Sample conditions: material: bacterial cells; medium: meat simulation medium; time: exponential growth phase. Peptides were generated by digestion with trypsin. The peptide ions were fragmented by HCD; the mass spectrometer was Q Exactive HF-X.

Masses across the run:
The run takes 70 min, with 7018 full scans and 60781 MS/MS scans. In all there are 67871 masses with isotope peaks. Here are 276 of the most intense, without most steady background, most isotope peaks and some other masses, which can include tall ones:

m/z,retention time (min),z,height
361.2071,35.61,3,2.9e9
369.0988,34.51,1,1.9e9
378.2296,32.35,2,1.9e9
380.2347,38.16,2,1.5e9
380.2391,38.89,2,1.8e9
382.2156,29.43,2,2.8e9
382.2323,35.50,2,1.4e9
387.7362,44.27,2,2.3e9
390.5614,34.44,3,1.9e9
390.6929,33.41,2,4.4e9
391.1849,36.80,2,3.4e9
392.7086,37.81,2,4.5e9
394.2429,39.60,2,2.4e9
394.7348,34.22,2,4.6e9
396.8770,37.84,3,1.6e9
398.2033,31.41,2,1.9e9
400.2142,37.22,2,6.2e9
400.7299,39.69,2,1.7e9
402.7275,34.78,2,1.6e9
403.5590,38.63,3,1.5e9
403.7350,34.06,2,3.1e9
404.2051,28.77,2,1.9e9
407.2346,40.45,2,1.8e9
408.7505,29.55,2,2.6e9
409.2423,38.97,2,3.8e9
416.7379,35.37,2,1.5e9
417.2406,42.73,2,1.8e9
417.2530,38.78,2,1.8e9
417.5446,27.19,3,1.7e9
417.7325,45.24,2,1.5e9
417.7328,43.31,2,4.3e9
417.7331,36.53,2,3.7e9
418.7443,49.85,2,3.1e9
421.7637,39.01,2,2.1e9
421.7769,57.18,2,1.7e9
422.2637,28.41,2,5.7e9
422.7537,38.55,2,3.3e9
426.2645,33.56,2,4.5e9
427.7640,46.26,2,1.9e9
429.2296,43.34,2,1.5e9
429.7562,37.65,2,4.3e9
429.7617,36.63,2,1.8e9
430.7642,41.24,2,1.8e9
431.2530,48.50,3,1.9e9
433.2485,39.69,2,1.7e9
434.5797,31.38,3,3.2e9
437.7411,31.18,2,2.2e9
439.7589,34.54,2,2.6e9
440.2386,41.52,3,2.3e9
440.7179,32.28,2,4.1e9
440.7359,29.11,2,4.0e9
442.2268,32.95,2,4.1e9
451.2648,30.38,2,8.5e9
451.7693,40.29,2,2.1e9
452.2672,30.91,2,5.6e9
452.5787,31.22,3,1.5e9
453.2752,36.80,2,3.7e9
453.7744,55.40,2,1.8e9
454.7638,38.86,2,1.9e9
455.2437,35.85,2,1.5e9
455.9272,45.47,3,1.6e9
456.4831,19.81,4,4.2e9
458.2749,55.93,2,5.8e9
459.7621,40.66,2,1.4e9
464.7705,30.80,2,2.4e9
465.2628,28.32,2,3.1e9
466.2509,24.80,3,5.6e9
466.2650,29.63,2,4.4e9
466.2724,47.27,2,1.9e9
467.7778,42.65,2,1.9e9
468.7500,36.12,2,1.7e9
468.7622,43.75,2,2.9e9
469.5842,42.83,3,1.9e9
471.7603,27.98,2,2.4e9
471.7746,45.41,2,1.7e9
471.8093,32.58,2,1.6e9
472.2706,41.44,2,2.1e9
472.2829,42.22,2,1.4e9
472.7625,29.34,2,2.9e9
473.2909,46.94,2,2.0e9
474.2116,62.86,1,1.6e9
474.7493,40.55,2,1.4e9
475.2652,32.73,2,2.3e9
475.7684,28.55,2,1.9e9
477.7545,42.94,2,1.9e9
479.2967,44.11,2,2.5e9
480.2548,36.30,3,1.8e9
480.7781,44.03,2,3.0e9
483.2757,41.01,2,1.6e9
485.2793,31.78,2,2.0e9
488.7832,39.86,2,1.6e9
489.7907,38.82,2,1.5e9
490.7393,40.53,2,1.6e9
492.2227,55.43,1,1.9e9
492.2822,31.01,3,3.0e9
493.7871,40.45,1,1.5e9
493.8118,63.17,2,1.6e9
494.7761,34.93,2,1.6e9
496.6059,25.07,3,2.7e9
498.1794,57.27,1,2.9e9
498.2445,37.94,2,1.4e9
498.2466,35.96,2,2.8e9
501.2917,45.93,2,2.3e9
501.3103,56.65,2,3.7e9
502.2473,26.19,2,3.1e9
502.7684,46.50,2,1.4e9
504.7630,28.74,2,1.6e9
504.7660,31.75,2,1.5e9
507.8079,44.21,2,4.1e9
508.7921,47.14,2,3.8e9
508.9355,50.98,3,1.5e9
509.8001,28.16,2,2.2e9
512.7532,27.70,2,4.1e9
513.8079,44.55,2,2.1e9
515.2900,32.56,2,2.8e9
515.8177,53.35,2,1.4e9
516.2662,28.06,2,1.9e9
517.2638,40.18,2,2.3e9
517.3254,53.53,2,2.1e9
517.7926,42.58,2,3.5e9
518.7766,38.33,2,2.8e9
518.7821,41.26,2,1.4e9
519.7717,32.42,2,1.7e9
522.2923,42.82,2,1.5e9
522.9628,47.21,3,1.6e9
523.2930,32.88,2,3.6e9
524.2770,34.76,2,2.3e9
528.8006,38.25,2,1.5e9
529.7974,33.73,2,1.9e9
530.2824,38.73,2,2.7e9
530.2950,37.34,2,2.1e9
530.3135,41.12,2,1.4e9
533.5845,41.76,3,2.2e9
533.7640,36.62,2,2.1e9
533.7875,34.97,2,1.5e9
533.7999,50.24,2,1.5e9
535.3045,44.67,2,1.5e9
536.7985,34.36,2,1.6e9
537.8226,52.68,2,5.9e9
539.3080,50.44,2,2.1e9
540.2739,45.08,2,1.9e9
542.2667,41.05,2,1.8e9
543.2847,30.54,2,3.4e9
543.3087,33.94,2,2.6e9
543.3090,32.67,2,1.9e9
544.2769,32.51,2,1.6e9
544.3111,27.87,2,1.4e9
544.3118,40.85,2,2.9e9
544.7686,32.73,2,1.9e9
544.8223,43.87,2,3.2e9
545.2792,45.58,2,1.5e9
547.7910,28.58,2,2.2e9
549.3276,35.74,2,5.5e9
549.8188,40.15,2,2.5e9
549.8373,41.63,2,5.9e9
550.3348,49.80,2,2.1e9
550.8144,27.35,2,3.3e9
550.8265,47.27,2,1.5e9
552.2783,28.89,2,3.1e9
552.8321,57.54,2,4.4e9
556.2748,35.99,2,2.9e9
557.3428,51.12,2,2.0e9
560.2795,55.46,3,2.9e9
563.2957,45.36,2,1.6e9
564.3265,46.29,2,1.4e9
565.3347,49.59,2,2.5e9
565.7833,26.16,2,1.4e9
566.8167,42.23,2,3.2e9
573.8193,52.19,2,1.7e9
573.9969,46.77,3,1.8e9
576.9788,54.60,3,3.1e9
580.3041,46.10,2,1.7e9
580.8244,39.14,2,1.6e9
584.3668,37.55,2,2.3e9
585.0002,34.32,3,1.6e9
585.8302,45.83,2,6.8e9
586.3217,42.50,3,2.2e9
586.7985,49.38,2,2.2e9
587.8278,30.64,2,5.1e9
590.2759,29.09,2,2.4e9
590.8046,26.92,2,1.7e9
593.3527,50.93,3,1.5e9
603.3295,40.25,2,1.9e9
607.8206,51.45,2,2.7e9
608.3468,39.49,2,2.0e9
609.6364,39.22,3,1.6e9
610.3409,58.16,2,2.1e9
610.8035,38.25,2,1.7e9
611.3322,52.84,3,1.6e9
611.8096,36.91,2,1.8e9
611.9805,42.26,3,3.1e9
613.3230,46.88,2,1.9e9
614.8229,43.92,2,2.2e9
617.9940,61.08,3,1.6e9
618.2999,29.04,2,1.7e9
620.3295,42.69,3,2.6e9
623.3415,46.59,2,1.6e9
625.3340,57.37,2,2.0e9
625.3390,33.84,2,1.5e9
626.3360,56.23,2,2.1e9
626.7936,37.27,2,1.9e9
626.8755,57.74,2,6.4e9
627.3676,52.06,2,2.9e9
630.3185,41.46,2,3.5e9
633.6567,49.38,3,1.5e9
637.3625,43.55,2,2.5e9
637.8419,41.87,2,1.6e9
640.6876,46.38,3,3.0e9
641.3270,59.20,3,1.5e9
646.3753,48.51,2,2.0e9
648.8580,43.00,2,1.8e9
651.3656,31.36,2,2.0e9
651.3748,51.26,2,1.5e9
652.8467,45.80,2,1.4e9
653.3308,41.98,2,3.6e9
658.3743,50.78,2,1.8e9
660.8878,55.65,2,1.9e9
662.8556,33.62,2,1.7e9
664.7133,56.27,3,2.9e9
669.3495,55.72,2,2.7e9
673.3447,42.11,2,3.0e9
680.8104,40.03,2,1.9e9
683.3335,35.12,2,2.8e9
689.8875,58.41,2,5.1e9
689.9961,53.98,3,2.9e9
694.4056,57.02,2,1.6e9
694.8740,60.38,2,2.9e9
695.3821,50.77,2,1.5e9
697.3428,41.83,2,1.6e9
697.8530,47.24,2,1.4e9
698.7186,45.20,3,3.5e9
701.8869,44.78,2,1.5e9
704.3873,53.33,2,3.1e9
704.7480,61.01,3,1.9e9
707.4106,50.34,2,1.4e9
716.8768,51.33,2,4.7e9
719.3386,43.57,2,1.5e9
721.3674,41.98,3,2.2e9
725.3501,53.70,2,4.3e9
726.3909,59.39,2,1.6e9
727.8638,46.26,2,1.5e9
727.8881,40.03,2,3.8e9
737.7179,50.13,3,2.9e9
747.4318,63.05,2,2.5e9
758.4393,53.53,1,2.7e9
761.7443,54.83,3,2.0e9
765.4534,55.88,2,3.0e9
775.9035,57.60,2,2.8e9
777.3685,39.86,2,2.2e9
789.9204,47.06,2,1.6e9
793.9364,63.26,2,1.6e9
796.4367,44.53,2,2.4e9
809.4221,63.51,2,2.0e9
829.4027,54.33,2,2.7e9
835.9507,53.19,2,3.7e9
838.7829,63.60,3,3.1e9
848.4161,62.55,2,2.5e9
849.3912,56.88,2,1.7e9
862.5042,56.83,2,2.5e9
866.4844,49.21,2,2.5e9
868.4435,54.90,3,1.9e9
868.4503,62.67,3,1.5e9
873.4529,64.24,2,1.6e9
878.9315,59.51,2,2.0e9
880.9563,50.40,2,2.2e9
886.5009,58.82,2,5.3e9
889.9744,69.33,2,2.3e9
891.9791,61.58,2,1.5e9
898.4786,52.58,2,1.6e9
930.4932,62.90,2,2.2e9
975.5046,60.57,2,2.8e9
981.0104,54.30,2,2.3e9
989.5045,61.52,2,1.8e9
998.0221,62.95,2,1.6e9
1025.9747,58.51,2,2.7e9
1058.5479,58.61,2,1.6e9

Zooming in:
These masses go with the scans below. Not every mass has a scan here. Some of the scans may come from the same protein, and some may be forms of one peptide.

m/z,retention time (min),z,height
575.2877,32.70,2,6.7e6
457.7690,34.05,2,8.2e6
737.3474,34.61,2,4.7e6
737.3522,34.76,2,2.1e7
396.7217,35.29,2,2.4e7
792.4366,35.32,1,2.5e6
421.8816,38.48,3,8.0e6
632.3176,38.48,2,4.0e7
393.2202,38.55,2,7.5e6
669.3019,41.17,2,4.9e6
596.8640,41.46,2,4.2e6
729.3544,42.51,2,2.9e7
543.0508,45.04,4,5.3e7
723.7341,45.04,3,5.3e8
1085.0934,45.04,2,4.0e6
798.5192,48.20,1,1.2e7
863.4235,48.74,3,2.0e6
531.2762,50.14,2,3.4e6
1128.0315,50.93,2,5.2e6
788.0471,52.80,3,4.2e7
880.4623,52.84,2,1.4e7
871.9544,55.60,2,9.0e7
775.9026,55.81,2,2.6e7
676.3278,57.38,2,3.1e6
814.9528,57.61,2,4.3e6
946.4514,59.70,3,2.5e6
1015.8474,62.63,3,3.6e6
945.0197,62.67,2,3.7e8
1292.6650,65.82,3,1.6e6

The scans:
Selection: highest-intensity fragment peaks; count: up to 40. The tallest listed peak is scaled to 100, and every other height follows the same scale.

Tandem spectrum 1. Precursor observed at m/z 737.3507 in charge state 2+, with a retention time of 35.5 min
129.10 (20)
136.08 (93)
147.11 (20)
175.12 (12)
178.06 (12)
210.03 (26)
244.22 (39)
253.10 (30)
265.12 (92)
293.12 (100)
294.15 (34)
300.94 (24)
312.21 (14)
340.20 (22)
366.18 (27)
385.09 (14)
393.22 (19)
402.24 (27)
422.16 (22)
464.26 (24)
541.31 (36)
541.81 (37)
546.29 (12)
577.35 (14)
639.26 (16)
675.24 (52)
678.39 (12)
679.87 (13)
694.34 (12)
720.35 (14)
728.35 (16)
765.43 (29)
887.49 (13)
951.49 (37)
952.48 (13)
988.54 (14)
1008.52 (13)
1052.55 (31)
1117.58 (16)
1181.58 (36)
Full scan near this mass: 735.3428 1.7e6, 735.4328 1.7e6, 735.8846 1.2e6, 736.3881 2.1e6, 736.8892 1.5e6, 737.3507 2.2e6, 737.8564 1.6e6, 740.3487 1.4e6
Assignments: 147.11 (y1 +K) | 294.15 (y2 +M(ox)) | 393.22 (y3 +V) | 464.26 (y4 +A) | 577.35 (y5 +L) | 678.39 (y6 +T) | 765.43 (y7 +S) | 951.49 (y9 +GE) | 1052.55 (y10 +T) | 1181.58 (y11 +E) | 293.12 (b2 +YE) | 422.16 (b3 +E) | 129.10 (y1-H2O) | 887.49 (y9-CH4SO) | 988.54 (y10-CH4SO) | 1117.58 (y11-CH4SO) | 265.12 (a2) | 728.35 (parent-H2O 2+) | 136.08 (Imm-Y)
First choice: YEETGESTLAVM(ox)K (prob. 99%)
Source protein: UTP--glucose-1-phosphate uridylyltransferase (galU, A0AB35FY88)

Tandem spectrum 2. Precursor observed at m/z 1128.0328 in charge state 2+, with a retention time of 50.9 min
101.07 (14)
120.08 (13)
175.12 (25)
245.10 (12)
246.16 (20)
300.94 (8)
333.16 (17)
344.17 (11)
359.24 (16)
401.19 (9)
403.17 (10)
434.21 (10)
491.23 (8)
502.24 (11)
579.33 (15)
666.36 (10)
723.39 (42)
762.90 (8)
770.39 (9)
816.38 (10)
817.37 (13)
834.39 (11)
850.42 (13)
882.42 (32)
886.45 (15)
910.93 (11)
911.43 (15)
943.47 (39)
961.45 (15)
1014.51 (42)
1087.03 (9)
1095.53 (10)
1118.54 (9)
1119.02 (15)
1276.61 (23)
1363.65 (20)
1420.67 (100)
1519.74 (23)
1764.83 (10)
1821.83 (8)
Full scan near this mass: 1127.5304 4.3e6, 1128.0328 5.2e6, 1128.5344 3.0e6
Assignments: 175.12 (y1 +R) | 246.16 (y2 +A) | 359.24 (y3 +L) | 579.33 (y5 +GY) | 666.36 (y6 +S) | 723.39 (y7 +G) | 886.45 (y8 +Y) | 943.47 (y9 +G) | 1014.51 (y10 +A) | 1276.61 (y12 +FD) | 1363.65 (y13 +S) | 1420.67 (y14 +G) | 1519.74 (y15 +V) | 882.42 (y17 2+ +PM(ox)) | 910.93 (y18 2+ +G) | 961.45 (y19 2+ +T) | 333.16 (b3 +FGQ) | 434.21 (b4 +T) | 491.23 (b5 +G) | 834.39 (b8 +PM(ox)V) | 850.42 (y17-CH4SO 2+) | 770.39 (b8-CH4SO) | 816.38 (b8-H2O) | 817.37 (b8-NH3) | 1095.53 (parent-CH4SO 2+) | 1119.02 (parent-NH3 2+) | 245.10 (internal-PM(ox)) | 344.17 (internal-PM(ox)V) | 401.19 (internal-GPM(ox)V) | 403.17 (internal-TGPM(ox)) | 101.07 (Imm-Q) | 120.08 (Imm-F) | 911.43 (y18 2+ isotope)
First choice: FGQTGPM(ox)VGSFDAGYGSGYLAR at M+1 (prob. 95%)
Source protein: 1,4-dihydroxy-2-naphthoyl-CoA synthase (menB, A0AB35FYJ3)

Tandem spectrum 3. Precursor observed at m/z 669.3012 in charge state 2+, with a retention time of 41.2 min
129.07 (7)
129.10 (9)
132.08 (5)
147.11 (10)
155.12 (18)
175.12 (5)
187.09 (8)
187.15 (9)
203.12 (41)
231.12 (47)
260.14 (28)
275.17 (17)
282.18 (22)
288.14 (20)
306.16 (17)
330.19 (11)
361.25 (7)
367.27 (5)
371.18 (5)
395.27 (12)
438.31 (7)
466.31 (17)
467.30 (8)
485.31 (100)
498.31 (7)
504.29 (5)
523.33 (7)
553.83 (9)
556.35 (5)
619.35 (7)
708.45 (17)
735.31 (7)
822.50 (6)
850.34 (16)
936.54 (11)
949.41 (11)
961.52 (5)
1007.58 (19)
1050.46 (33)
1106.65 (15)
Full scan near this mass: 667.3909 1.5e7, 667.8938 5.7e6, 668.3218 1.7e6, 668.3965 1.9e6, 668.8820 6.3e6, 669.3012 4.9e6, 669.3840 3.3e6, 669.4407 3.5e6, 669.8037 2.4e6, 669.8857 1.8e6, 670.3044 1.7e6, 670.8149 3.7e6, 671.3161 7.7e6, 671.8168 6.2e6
Assignments: 175.12 (y1 +R) | 306.16 (y2 +M) | 735.31 (y6) | 850.34 (y7 +D) | 949.41 (y8 +V) | 1050.46 (y9 +T) | 288.14 (b2 +TW) | 371.18 (b3-H2O) | 260.14 (a2)
First choice: TWTVDNEADMR (prob. 99%)
Source protein: Glycerophosphodiester phosphodiesterase (KII88_07180, A0AB35G0L1)
Apparently also in the isolation window: VMVANNPLHTLK (2+, m/z 668.88): 147.11 (y1) | 231.12 (b2) | 330.19 (b3) | 361.25 (y3) | 498.31 (y4) | 708.45 (y6) | 822.50 (y7) | 936.54 (y8) | 1007.58 (y9) | 1106.65 (y10)

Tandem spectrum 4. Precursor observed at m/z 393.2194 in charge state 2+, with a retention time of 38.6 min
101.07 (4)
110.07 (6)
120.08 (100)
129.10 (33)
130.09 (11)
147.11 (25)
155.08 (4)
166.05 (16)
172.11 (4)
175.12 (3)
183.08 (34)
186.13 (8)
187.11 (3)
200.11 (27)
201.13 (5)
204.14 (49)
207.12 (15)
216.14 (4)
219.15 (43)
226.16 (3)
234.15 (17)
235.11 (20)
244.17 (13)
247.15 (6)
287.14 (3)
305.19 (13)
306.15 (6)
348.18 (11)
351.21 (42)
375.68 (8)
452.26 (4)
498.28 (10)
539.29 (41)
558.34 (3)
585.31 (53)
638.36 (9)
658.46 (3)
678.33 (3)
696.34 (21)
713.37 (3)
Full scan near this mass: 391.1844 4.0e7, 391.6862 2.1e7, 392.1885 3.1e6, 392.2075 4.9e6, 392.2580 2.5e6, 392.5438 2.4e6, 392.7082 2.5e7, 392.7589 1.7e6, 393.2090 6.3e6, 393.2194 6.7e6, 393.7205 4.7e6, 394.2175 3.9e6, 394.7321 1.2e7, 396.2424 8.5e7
Assignments: 147.11 (y1 +K) | 234.15 (y2 +S) | 305.19 (y3 +A) | 452.26 (y4 +F) | 539.29 (y5 +S) | 638.36 (y6 +V) | 247.15 (b2 +FV) | 129.10 (y1-H2O) | 130.09 (y1-NH3) | 216.14 (y2-H2O) | 219.15 (a2) | 306.15 (internal-SFA) | 120.08 (Imm-F)
First choice: FVSFASK (prob. 99%)
Source protein: NAD(P)H-dependent oxidoreductase (KII88_03060, A0AB35FY76)
Apparently also in the isolation window: AQSFFGK (2+, m/z 392.71): 200.11 (b2) | 204.14 (y2) | 287.14 (b3) | 351.21 (y3) | 498.28 (y4) | 585.31 (y5) | 713.37 (y6)

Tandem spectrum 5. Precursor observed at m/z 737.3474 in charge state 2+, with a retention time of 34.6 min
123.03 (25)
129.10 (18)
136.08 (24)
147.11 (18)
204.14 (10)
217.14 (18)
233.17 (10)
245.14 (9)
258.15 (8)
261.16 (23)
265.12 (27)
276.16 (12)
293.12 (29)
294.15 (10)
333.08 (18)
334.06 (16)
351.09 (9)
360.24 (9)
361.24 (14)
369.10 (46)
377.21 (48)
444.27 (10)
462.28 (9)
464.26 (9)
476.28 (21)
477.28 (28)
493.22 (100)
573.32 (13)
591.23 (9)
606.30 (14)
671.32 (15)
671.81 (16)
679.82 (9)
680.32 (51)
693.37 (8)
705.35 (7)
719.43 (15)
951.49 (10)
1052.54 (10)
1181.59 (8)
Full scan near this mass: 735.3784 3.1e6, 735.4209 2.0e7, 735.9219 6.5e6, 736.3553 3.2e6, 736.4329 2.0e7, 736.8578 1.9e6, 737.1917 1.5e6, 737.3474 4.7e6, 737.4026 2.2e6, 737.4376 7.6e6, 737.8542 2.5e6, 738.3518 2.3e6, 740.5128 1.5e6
Same precursor as scan 1. Recurring here: scan 1's b2, y1, y2, y4, y9, y10 and y11.
Assignments: 147.11 (y1 +K) | 294.15 (y2 +M(ox)) | 464.26 (y4 +AV) | 951.49 (y9) | 1052.54 (y10 +T) | 1181.59 (y11 +E) | 293.12 (b2 +YE) | 129.10 (y1-H2O) | 265.12 (a2) | 705.35 (parent-CH4SO 2+) | 136.08 (Imm-Y)
First choice: YEETGESTLAVM(ox)K (prob. 90%)
Source protein: UTP--glucose-1-phosphate uridylyltransferase (galU, A0AB35FY88)

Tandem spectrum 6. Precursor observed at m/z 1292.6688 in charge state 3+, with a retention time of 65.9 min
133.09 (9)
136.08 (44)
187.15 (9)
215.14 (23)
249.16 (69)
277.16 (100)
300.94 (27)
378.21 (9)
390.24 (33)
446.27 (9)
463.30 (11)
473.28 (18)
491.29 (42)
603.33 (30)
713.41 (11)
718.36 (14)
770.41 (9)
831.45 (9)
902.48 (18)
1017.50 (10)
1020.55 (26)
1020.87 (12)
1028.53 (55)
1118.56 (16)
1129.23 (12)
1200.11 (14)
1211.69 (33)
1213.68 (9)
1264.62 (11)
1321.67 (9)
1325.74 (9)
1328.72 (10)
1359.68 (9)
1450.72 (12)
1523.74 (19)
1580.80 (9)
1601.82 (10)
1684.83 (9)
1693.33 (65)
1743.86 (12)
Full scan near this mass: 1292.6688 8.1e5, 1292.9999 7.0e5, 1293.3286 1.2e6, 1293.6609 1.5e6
Assignments: 603.33 (y5) | 718.36 (y6 +D) | 831.45 (y7 +I) | 902.48 (y8 +A) | 1017.50 (y9 +D) | 1118.56 (y10 +T) | 1359.68 (y12 +QL) | 1601.82 (y14 +EI) | 1028.53 (y19 2+) | 1200.11 (y22 2+ +NTQ) | 1264.62 (y23 2+ +E) | 1523.74 (y27 2+) | 1693.33 (y30 2+ +PEI) | 1743.86 (y31 2+ +T) | 277.16 (b2 +YL) | 390.24 (b3 +L) | 491.29 (b4 +T) | 1684.83 (y30-NH3 2+) | 473.28 (b4-H2O) | 249.16 (a2) | 463.30 (a4) | 187.15 (internal-LT-CO) | 215.14 (internal-LT) | 136.08 (Imm-Y)
First choice: YLLTPEIFEELENTQPGKGN(deam)EIQLTDAIDSLNNR (prob. 90%)
Source protein: UTP--glucose-1-phosphate uridylyltransferase (galU, A0AB35FY88)

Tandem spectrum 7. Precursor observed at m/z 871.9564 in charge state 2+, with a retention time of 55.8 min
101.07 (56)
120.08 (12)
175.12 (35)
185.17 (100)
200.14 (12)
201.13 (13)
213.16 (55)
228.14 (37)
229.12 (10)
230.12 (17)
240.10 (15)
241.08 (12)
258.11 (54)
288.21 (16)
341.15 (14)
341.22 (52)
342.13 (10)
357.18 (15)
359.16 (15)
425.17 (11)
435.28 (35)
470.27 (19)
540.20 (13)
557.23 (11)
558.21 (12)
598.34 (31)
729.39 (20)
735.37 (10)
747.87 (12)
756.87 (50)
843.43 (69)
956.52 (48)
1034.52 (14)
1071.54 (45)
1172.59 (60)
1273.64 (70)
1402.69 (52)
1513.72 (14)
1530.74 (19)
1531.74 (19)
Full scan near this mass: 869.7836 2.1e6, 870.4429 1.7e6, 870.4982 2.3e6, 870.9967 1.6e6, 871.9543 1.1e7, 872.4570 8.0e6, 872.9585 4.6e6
Assignments: 175.12 (y1 +R) | 288.21 (y2 +I) | 435.28 (y3 +F) | 598.34 (y4 +Y) | 729.39 (y5 +M) | 843.43 (y6 +N) | 956.52 (y7 +I) | 1071.54 (y8 +D) | 1172.59 (y9 +T) | 1273.64 (y10 +T) | 1402.69 (y11 +E) | 1530.74 (y12 +Q) | 213.16 (b2 +IV) | 341.22 (b3 +Q) | 470.27 (b4 +E) | 1513.72 (y12-NH3) | 756.87 (y12-H2O 2+) | 185.17 (a2) | 200.14 (internal-VQ-CO) | 201.13 (internal-DI-CO) | 228.14 (internal-VQ) | 229.12 (internal-DI) | 230.12 (internal-QE-CO) | 240.10 (internal-QE-H2O) | 258.11 (internal-QE) | 341.15 (internal-QET-H2O) | 357.18 (internal-VQE) | 359.16 (internal-QET) | 101.07 (Imm-Q) | 120.08 (Imm-F) | 1531.74 (y12 isotope)
First choice: IVQETTDINMYFIR (prob. 99%)
Source protein: UTP--glucose-1-phosphate uridylyltransferase (galU, A0AB35FY88)

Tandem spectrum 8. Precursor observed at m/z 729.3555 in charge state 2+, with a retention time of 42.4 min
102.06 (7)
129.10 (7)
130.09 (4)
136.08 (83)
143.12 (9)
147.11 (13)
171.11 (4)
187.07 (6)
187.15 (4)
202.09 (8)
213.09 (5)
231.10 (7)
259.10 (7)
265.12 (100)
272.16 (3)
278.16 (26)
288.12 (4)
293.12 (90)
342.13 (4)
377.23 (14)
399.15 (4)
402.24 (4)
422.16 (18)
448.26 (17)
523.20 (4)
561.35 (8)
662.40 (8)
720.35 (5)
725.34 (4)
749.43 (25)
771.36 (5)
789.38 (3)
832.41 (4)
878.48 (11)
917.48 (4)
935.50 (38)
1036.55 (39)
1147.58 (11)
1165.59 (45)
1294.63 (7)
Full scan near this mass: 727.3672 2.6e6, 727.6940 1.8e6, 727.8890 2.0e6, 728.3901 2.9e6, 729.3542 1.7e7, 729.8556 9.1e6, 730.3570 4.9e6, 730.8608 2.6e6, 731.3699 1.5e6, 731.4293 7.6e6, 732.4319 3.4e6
Compared with scan 5, the neutral mass is about 15.98 Da lighter. Shared peaks include that scan's b2 and y1. Shifted by that mass: scan 5's y4 to 448.26, y9 to 935.50, y10 to 1036.55, y11 to 1165.59.
Assignments: 147.11 (y1 +K) | 278.16 (y2 +M) | 377.23 (y3 +V) | 448.26 (y4 +A) | 561.35 (y5 +L) | 662.40 (y6 +T) | 749.43 (y7 +S) | 878.48 (y8 +E) | 935.50 (y9 +G) | 1036.55 (y10 +T) | 1165.59 (y11 +E) | 1294.63 (y12 +E) | 293.12 (b2 +YE) | 422.16 (b3 +E) | 523.20 (b4 +T) | 129.10 (y1-H2O) | 130.09 (y1-NH3) | 917.48 (y9-H2O) | 1147.58 (y11-H2O) | 265.12 (a2) | 720.35 (parent-H2O 2+) | 143.12 (internal-AV-CO) | 171.11 (internal-AV) | 187.07 (internal-GE) | 213.09 (internal-ET-H2O) | 231.10 (internal-ET) | 259.10 (internal-EE) | 288.12 (internal-ETG) | 102.06 (Imm-E) | 136.08 (Imm-Y)
First choice: YEETGESTLAVMK (prob. 99%)
Source protein: UTP--glucose-1-phosphate uridylyltransferase (galU, A0AB35FY88)

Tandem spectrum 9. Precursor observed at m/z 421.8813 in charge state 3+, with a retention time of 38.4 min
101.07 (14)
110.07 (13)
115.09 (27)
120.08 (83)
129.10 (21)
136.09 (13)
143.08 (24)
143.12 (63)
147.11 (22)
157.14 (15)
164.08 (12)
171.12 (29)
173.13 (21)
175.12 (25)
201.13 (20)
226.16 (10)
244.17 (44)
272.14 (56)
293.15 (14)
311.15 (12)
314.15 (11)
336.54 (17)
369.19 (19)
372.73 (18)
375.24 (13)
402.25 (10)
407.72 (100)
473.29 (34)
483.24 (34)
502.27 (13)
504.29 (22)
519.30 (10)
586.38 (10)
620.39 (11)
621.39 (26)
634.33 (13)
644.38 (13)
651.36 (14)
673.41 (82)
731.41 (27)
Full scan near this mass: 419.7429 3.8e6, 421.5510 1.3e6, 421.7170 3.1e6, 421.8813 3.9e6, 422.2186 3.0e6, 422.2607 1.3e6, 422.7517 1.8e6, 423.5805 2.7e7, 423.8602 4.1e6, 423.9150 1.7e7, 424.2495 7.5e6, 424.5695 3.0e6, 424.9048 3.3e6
Assignments: 147.11 (y1 +K) | 244.17 (y2 +P) | 519.30 (y4 +QF) | 634.33 (y5 +D) | 272.14 (b2 +RD) | 369.19 (b3 +P) | 483.24 (b4 +N) | 129.10 (y1-H2O) | 226.16 (y2-H2O) | 502.27 (y4-NH3) | 101.07 (Imm-Q) | 120.08 (Imm-F)
First choice: RDPNFDQFPK (prob. 99%)
Source protein: 1,4-dihydroxy-2-naphthoyl-CoA synthase (menB, A0AB35FYJ3)

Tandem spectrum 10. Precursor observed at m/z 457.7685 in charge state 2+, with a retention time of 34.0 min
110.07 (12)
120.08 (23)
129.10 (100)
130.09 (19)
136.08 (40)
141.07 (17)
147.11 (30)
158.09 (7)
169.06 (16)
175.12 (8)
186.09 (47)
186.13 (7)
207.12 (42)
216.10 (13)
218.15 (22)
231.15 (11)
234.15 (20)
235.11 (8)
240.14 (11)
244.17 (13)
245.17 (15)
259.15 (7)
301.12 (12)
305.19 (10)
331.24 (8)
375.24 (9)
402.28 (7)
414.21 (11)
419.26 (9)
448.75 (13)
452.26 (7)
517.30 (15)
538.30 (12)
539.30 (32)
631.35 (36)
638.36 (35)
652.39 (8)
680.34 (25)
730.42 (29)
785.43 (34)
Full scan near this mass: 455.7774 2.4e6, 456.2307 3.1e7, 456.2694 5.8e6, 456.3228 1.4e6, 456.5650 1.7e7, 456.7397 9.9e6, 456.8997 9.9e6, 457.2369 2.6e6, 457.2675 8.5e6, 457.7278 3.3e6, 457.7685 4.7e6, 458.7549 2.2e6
Assignments: 147.11 (y1 +K) | 234.15 (y2 +S) | 305.19 (y3 +A) | 452.26 (y4 +F) | 638.36 (y6 +VS) | 785.43 (y7 +F) | 375.24 (b3 +KFV) | 129.10 (y1-H2O) | 130.09 (y1-NH3) | 259.15 (b2-NH3) | 448.75 (parent-NH3 2+) | 120.08 (Imm-F)
First choice: KFVSFASK at M+1 (prob. 99%)
Source protein: NAD(P)H-dependent oxidoreductase (KII88_03060, A0AB35FY76)

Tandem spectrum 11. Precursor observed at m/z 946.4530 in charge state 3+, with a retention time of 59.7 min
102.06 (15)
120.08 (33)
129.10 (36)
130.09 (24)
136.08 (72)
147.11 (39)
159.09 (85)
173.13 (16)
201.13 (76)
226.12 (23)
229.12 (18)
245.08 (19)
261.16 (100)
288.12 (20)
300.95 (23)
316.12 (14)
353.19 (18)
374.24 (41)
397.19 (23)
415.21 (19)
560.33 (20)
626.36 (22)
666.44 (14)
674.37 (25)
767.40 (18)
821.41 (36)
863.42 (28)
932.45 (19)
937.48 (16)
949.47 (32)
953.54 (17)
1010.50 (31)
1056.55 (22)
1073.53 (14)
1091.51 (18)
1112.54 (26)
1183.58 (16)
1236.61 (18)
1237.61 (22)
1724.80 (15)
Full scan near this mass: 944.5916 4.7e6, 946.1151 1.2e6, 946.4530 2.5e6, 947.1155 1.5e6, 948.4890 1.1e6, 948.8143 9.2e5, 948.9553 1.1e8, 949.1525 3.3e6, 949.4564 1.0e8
Assignments: 147.11 (y1 +K) | 261.16 (y2 +N) | 374.24 (y3 +I) | 560.33 (y4 +W) | 674.37 (y5 +N) | 821.41 (y6 +M(ox)) | 949.47 (y7 +Q) | 1112.54 (y8 +Y) | 1183.58 (y9 +A) | 229.12 (b2 +EV) | 415.21 (b3 +W) | 1073.53 (b8) | 1236.61 (b9 +Y) | 129.10 (y1-H2O) | 130.09 (y1-NH3) | 932.45 (y7-NH3) | 397.19 (b3-H2O) | 102.06 (a1) | 201.13 (a2) | 245.08 (internal-DE) | 316.12 (internal-ADE) | 120.08 (Imm-F) | 136.08 (Imm-Y) | 159.09 (Imm-W) | 1237.61 (b9 isotope)
First choice: EVWFLNHFYTADEAYQM(ox)NWINK at M+2 (prob. 99%)
Source protein: 1,4-dihydroxy-2-naphthoyl-CoA synthase (menB, A0AB35FYJ3)

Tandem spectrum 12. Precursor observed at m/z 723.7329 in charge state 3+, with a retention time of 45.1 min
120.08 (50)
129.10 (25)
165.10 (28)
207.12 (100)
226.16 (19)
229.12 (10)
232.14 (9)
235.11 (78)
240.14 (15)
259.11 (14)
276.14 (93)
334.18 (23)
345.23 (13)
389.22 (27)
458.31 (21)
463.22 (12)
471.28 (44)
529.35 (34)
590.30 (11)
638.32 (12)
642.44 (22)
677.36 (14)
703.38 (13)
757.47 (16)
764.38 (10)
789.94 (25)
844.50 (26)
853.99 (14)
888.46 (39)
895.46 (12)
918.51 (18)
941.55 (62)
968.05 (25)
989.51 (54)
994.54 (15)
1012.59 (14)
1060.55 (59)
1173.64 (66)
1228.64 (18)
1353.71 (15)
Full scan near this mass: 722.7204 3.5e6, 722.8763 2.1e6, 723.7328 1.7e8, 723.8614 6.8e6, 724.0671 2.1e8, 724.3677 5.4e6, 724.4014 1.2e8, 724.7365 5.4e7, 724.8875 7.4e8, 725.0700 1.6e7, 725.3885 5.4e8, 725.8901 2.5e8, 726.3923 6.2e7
Assignments: 232.14 (y2 +GR) | 345.23 (y3 +I) | 458.31 (y4 +I) | 529.35 (y5 +A) | 642.44 (y6 +L) | 757.47 (y7 +D) | 844.50 (y8 +S) | 941.55 (y9 +P) | 471.28 (y9 2+) | 1012.59 (y10 +A) | 1353.71 (y13 +PED) | 677.36 (y13 2+) | 789.94 (y15 2+ +PK) | 853.99 (y16 2+ +K) | 918.51 (y17 2+ +E) | 968.05 (y18 2+ +V) | 235.11 (b2 +SF) | 334.18 (b3 +V) | 463.22 (b4 +E) | 1228.64 (b11) | 764.38 (b14 2+ +PSD) | 207.12 (a2) | 226.16 (internal-KP) | 229.12 (internal-VE) | 638.32 (internal-PKPEDA) | 120.08 (Imm-F)
First choice: SFVEKPKPEDAPSDLAIIGR (prob. 99%)
Source protein: UTP--glucose-1-phosphate uridylyltransferase (galU, A0AB35FY88)

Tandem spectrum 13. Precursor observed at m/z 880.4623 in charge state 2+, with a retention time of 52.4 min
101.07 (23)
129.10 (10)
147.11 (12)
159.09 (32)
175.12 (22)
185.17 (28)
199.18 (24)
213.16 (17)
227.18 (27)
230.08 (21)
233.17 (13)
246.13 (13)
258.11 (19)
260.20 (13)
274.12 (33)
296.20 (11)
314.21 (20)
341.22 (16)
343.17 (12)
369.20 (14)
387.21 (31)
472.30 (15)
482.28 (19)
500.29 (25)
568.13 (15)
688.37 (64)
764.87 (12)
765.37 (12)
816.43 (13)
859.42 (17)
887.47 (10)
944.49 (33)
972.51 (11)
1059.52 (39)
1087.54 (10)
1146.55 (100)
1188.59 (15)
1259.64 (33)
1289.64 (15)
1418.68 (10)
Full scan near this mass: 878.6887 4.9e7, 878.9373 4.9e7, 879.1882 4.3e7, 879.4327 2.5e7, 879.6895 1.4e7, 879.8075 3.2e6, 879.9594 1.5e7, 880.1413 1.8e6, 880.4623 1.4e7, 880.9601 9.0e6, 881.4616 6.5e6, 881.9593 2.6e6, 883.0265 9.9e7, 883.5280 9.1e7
Assignments: 175.12 (y1 +R) | 859.42 (y6) | 972.51 (y7 +I) | 1087.54 (y8 +D) | 1188.59 (y9 +T) | 1289.64 (y10 +T) | 1418.68 (y11 +E) | 213.16 (b2 +IV) | 341.22 (b3 +Q) | 764.87 (y12-H2O 2+) | 185.17 (a2) | 101.07 (Imm-Q) | 765.37 (y12-H2O 2+ isotope)
First choice: IVQETTDINM(ox)YFIR at M+1 (prob. 90%)
Source protein: UTP--glucose-1-phosphate uridylyltransferase (galU, A0AB35FY88)

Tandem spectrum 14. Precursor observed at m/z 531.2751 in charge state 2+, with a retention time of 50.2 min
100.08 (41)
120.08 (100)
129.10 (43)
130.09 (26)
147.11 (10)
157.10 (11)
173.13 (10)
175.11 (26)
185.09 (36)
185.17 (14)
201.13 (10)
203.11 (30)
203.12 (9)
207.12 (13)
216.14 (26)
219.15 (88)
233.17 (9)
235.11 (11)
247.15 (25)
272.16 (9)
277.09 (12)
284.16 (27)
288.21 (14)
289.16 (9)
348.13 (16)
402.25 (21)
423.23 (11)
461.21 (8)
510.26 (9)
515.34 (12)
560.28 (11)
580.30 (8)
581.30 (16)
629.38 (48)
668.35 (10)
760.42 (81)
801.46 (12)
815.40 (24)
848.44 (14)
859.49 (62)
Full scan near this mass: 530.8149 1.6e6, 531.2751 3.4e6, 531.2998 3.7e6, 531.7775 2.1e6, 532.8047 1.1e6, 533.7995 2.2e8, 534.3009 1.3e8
Against scan 4, the neutral mass is about 276.11 Da heavier. Shared peaks include scan 4's b2. Shifted by that mass: that scan's y1 to 423.23 (y3 here), y2 to 510.26 (y4 here), y3 to 581.30 (y5 here), y5 to 815.40 (y7 here).
Assignments: 423.23 (y3 +KFE) | 510.26 (y4 +S) | 581.30 (y5 +A) | 815.40 (y7 +SF) | 247.15 (b2 +FV) | 219.15 (a2) | 120.08 (Imm-F)
First choice: FVSFASKFE (prob. 99%)
Source protein: NAD(P)H-dependent oxidoreductase (KII88_03060, A0AB35FY76)
Apparently also in the isolation window: TTVMNLLNR (2+, m/z 531.30): 203.11 (b2) | 289.16 (y2) | 402.25 (y3) | 515.34 (y4) | 629.38 (y5) | 760.42 (y6) | 859.49 (y7)

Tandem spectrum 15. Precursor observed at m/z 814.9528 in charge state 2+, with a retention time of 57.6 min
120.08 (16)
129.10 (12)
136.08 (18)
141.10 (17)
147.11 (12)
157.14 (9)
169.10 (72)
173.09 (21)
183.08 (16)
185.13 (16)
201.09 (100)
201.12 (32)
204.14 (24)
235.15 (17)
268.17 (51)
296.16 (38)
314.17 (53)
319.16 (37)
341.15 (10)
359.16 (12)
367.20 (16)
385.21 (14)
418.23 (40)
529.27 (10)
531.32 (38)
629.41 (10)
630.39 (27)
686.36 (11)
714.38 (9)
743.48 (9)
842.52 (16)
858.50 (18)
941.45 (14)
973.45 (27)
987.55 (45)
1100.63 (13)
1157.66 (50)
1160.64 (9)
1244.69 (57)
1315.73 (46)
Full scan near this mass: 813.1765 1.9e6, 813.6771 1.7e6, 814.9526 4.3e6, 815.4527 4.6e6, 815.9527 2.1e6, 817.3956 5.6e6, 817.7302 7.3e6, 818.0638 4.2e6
Assignments: 147.11 (y1 +K) | 204.14 (y2 +G) | 319.16 (y3 +D) | 418.23 (y4 +V) | 531.32 (y5 +I) | 630.39 (y6 +V) | 743.48 (y7 +I) | 858.50 (y8 +D) | 987.55 (y9 +E) | 1100.63 (y10 +I) | 1157.66 (y11 +G) | 1244.69 (y12 +S) | 1315.73 (y13 +A) | 201.09 (b2 +EA) | 314.17 (b3 +I) | 385.21 (b4 +A) | 529.27 (b6 +SG) | 129.10 (y1-H2O) | 183.08 (b2-H2O) | 296.16 (b3-H2O) | 367.20 (b4-H2O) | 173.09 (a2) | 157.14 (internal-AI-CO) | 185.13 (internal-AI)
First choice: EAIASGIEDIVIVDGK (prob. 99%)
Source protein: UTP--glucose-1-phosphate uridylyltransferase (galU, A0AB35FY88)

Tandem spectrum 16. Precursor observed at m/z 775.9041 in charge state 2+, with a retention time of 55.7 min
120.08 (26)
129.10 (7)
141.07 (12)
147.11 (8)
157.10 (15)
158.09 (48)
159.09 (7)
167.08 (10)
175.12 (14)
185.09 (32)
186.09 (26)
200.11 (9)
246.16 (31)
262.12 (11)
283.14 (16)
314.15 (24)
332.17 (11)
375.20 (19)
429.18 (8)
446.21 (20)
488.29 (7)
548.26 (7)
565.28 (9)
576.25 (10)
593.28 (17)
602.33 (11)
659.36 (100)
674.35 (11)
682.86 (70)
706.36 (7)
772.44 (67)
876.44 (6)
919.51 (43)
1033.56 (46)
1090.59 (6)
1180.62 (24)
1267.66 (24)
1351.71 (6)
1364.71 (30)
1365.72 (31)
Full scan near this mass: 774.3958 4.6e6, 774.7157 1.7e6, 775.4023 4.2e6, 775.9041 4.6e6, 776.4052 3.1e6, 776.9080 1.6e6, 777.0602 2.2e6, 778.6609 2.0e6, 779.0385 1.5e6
Assignments: 175.12 (y1 +R) | 246.16 (y2 +A) | 375.20 (y3 +E) | 488.29 (y4 +I) | 602.33 (y5 +N) | 659.36 (y6 +G) | 772.44 (y7 +I) | 919.51 (y8 +F) | 1033.56 (y9 +N) | 1180.62 (y10 +F) | 1267.66 (y11 +S) | 1364.71 (y12 +P) | 682.86 (y12 2+) | 186.09 (b2 +NA) | 283.14 (b3 +P) | 674.35 (y12-NH3 2+) | 158.09 (a2) | 157.10 (internal-PS-CO) | 167.08 (internal-PS-H2O) | 185.09 (internal-PS) | 262.12 (internal-FN) | 314.15 (internal-PSF-H2O) | 332.17 (internal-PSF) | 446.21 (internal-PSFN) | 593.28 (internal-PSFNF) | 706.36 (internal-PSFNFI) | 120.08 (Imm-F) | 1365.72 (y12 isotope)
First choice: NAPSFNFIGNIEAR at M+1 (prob. 90%)
Source protein: Phosphate acyltransferase (plsX, A0AB35FZZ6)

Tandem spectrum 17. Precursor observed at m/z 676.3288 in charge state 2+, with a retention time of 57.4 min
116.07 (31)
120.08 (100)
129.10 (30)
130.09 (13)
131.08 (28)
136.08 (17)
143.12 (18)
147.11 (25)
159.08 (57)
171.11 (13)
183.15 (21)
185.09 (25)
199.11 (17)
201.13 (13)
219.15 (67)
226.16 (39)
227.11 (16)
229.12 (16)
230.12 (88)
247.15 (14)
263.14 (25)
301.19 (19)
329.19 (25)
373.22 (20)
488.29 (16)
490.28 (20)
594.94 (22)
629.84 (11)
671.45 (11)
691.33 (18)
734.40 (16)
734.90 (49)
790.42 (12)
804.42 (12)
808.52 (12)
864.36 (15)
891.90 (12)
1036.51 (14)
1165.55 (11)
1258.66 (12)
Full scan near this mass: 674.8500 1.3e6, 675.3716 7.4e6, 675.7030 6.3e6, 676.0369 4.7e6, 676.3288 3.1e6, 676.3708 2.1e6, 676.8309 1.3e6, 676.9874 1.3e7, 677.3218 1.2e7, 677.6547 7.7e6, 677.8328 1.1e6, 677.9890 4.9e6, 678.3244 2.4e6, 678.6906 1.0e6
Assignments: 116.07 (y1 +P) | 263.14 (y2 +F) | 488.29 (y4 +PK) | 864.36 (b7) | 373.22 (y3-H2O) | 185.09 (a2) | 120.08 (Imm-F)
First choice: DPNFDQFPKFP (prob. 85%); something else (prob. 15%)
Source protein: 1,4-dihydroxy-2-naphthoyl-CoA synthase (menB, A0AB35FYJ3)

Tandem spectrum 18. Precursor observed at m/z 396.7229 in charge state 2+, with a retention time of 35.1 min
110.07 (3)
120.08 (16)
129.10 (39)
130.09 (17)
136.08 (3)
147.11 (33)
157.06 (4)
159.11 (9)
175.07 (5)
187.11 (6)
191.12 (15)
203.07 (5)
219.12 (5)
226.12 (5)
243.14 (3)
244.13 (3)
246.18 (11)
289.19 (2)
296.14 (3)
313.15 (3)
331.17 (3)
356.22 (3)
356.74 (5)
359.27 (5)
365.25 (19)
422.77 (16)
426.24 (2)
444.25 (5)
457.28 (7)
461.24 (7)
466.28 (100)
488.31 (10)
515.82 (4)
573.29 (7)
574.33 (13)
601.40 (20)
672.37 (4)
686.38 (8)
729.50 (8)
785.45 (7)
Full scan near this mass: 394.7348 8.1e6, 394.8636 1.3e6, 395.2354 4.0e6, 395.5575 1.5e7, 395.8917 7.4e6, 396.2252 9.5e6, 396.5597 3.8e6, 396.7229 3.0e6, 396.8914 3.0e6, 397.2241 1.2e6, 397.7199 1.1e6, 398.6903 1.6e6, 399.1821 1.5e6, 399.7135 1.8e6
Assignments: 147.11 (y1 +K) | 289.19 (y3 +AA) | 461.24 (y5 +GD) | 574.33 (y6 +L) | 219.12 (b2 +AF) | 129.10 (y1-H2O) | 130.09 (y1-NH3) | 191.12 (a2) | 120.08 (Imm-F)
First choice: AFLGDAAK (prob. 98%)
Source protein: NAD(P)H-dependent oxidoreductase (KII88_03060, A0AB35FY76)

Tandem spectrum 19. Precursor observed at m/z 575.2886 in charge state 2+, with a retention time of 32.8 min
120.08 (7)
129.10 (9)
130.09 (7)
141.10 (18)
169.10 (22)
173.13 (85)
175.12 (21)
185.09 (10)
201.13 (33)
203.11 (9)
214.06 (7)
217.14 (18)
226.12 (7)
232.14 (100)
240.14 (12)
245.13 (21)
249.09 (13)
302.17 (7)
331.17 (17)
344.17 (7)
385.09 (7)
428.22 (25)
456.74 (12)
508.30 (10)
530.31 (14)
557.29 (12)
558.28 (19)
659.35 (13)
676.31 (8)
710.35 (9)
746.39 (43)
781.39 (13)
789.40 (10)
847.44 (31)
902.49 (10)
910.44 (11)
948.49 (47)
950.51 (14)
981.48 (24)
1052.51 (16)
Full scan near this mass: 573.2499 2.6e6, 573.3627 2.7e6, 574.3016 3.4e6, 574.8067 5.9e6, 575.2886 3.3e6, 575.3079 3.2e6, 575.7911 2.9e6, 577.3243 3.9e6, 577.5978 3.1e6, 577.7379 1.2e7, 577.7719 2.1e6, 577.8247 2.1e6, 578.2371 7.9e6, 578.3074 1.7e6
Assignments: 175.12 (y1 +R) | 508.30 (y4 +GLY) | 710.35 (y6 +SD) | 781.39 (y7 +A) | 910.44 (y8 +E) | 981.48 (y9 +A) | 1052.51 (y10 +A) | 169.10 (b2 +PA) | 240.14 (b3 +A) | 141.10 (a2)
First choice: PAAEASDGLYR (prob. 99%)
Source protein: UTP--glucose-1-phosphate uridylyltransferase (galU, A0AB35FY88)

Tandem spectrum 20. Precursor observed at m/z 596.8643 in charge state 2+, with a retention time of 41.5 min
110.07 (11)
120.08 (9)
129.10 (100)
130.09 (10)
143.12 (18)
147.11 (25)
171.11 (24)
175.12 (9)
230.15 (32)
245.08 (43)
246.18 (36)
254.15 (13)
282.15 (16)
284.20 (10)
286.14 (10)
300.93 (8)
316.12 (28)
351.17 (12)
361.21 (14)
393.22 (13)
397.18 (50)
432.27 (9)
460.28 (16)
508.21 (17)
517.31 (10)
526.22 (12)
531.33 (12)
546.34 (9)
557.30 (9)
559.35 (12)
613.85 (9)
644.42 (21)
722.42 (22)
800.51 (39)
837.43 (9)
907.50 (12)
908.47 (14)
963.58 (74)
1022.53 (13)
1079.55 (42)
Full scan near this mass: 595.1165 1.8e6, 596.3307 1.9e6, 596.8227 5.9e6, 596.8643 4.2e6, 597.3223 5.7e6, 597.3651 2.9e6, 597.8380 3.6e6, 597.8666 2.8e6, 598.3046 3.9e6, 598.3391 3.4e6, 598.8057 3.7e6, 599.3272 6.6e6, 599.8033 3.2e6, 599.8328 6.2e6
Assignments: 175.12 (y1 +R) | 432.27 (y4 +GSI) | 531.33 (y5 +V) | 644.42 (y6 +L) | 800.51 (y8 +GV) | 963.58 (y9 +Y) | 546.34 (y10 2+ +K) | 230.15 (b2 +TK) | 393.22 (b3 +Y)
First choice: TKYGVLVGSIR (prob. 99%)
Source protein: NAD(P)H-dependent oxidoreductase (KII88_03060, A0AB35FY76)

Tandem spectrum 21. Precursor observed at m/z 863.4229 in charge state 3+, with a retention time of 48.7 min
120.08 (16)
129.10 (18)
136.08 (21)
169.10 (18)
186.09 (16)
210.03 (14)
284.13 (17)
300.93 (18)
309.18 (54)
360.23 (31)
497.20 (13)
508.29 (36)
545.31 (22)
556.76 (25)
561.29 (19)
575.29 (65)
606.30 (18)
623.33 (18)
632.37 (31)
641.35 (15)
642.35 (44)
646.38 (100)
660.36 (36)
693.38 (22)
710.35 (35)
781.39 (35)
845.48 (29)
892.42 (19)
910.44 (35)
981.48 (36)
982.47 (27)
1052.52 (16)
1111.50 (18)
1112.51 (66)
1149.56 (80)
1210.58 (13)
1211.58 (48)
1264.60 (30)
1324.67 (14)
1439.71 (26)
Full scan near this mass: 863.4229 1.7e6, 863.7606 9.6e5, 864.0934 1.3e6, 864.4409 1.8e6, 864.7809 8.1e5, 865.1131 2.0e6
Relative to scan 19, this peptide measures about 1438.68 Da heavier. The peaks in common include scan 19's y4, y6, y7, y8, y9 and y10.
Assignments: 508.29 (y4) | 623.33 (y5 +D) | 710.35 (y6 +S) | 781.39 (y7 +A) | 910.44 (y8 +E) | 981.48 (y9 +A) | 1052.52 (y10 +A) | 1149.56 (y11 +P) | 575.29 (y11 2+) | 1264.60 (y12 +D) | 892.42 (b8) | 1112.51 (b10 +YG) | 556.76 (b10 2+) | 1211.58 (b11 +V) | 606.30 (b11 2+) | 1324.67 (b12 +I) | 1439.71 (b13 +D) | 169.10 (internal-PA) | 284.13 (internal-DPA) | 136.08 (Imm-Y)
First choice: VPHDQVSEYGVIDPAAEASDGLYR (prob. 99%)
Source protein: UTP--glucose-1-phosphate uridylyltransferase (galU, A0AB35FY88)

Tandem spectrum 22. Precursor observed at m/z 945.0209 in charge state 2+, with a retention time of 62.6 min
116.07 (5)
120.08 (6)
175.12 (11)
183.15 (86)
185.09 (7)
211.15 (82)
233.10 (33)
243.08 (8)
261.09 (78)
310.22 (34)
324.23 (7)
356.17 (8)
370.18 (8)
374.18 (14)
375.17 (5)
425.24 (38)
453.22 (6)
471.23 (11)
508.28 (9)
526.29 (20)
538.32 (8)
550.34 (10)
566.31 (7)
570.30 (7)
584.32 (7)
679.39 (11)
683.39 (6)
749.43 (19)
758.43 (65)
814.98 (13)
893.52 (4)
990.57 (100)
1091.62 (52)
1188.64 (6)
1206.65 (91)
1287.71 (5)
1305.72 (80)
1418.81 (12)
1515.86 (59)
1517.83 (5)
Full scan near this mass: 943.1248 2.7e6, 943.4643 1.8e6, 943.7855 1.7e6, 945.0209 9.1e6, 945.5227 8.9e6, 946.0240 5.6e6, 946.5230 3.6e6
Assignments: 175.12 (y1 +R) | 550.34 (y4 +YIV) | 679.39 (y5 +E) | 893.52 (y7 +TI) | 990.57 (y8 +P) | 1091.62 (y9 +T) | 1206.65 (y10 +D) | 1305.72 (y11 +V) | 1418.81 (y12 +I) | 1515.86 (y13 +P) | 758.43 (y13 2+) | 814.98 (y14 2+ +L) | 261.09 (b2 +EM) | 374.18 (b3 +L) | 471.23 (b4 +P) | 584.32 (b5 +I) | 683.39 (b6 +V) | 1188.64 (y10-H2O) | 1287.71 (y11-H2O) | 749.43 (y13-H2O 2+) | 243.08 (b2-H2O) | 356.17 (b3-H2O) | 453.22 (b4-H2O) | 566.31 (b5-H2O) | 233.10 (a2) | 183.15 (internal-LP-CO) | 211.15 (internal-LP) | 310.22 (internal-PIV) | 324.23 (internal-LPI) | 425.24 (internal-PIVD) | 526.29 (internal-PIVDT)
First choice: EMLPIVDTPTIEYIVR (prob. 99%)
Source protein: UTP--glucose-1-phosphate uridylyltransferase (galU, A0AB35FY88)

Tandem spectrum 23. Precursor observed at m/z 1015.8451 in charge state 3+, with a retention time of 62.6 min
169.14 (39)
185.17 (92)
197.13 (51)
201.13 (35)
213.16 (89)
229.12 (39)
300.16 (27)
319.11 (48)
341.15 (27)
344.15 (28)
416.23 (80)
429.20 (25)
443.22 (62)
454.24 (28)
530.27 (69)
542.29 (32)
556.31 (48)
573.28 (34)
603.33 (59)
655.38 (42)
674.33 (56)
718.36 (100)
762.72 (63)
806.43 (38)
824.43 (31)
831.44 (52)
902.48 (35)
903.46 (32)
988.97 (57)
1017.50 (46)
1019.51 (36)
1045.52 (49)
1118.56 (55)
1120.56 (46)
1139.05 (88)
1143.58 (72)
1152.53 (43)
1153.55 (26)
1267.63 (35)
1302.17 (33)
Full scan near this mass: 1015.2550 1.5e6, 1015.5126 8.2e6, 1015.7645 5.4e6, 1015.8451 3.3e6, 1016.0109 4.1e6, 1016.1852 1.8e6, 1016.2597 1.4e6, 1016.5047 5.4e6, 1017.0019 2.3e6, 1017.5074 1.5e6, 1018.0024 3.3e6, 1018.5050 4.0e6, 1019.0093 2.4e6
Relative to scan 6, the neutral mass is about 830.47 Da lighter. Shared peaks include scan 6's y5, y6, y7, y8, y9 and y10.
Assignments: 603.33 (y5) | 718.36 (y6 +D) | 831.44 (y7 +I) | 902.48 (y8 +A) | 1017.50 (y9 +D) | 1118.56 (y10 +T) | 300.16 (internal-DAI)
First choice: FEELENTQPGKGNEIQLTDAIDSLNNR (prob. 60%); something else (prob. 40%)
Source protein: UTP--glucose-1-phosphate uridylyltransferase (galU, A0AB35FY88), if the peptide is right

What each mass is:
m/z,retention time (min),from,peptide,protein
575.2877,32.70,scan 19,PAAEASDGLYR,galU
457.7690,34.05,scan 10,KFVSFASK at M+1,NAD(P)H-dependent oxidoreductase (A0AB35FY76)
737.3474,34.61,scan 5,YEETGESTLAVM(ox)K,galU
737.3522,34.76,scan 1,YEETGESTLAVM(ox)K,galU
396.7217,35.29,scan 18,AFLGDAAK,NAD(P)H-dependent oxidoreductase (A0AB35FY76)
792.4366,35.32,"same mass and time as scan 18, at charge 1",AFLGDAAK,NAD(P)H-dependent oxidoreductase (A0AB35FY76)
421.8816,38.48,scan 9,RDPNFDQFPK,menB
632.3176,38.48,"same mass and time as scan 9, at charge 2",RDPNFDQFPK,menB
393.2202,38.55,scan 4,FVSFASK,NAD(P)H-dependent oxidoreductase (A0AB35FY76)
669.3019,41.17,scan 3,TWTVDNEADMR,Glycerophosphodiester phosphodiesterase (A0AB35G0L1)
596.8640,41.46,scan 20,TKYGVLVGSIR,NAD(P)H-dependent oxidoreductase (A0AB35FY76)
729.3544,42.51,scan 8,YEETGESTLAVMK,galU
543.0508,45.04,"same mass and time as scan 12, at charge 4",SFVEKPKPEDAPSDLAIIGR,galU
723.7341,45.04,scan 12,SFVEKPKPEDAPSDLAIIGR,galU
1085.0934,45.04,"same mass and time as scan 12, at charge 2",SFVEKPKPEDAPSDLAIIGR,galU
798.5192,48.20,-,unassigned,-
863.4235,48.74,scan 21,VPHDQVSEYGVIDPAAEASDGLYR,galU
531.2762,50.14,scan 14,FVSFASKFE,NAD(P)H-dependent oxidoreductase (A0AB35FY76)
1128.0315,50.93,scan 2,FGQTGPM(ox)VGSFDAGYGSGYLAR at M+1,menB
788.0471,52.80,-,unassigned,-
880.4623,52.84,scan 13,IVQETTDINM(ox)YFIR at M+1,galU
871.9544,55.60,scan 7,IVQETTDINMYFIR,galU
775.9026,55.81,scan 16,NAPSFNFIGNIEAR at M+1,plsX
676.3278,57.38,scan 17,DPNFDQFPKFP,menB
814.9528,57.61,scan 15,EAIASGIEDIVIVDGK,galU
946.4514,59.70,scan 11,EVWFLNHFYTADEAYQM(ox)NWINK at M+2,menB
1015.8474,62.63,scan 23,FEELENTQPGKGNEIQLTDAIDSLNNR (uncertain),"galU, if the peptide is right"
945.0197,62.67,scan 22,EMLPIVDTPTIEYIVR,galU
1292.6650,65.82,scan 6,YLLTPEIFEELENTQPGKGN(deam)EIQLTDAIDSLNNR,galU

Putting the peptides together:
- Scans 1, 5, 6, 7, 8, 12, 13, 15, 19, 21 and 22: 8 peptides of UTP--glucose-1-phosphate uridylyltransferase (galU, A0AB35FY88). These scans cover residues 28-59, 89-102, 148-184 and 187-240 of its 290 residues. Scan 23 may belong here too.
- Scans 2, 9, 11 and 17: 4 peptides of 1,4-dihydroxy-2-naphthoyl-CoA synthase (menB, A0AB35FYJ3). These scans cover residues 144-165, 174-195 and 266-277 of its 277 residues.
- Scans 4, 10, 14, 18 and 20: 5 peptides of NAD(P)H-dependent oxidoreductase (KII88_03060, A0AB35FY76). These scans cover residues 2-12 and 164-181 of its 181 residues.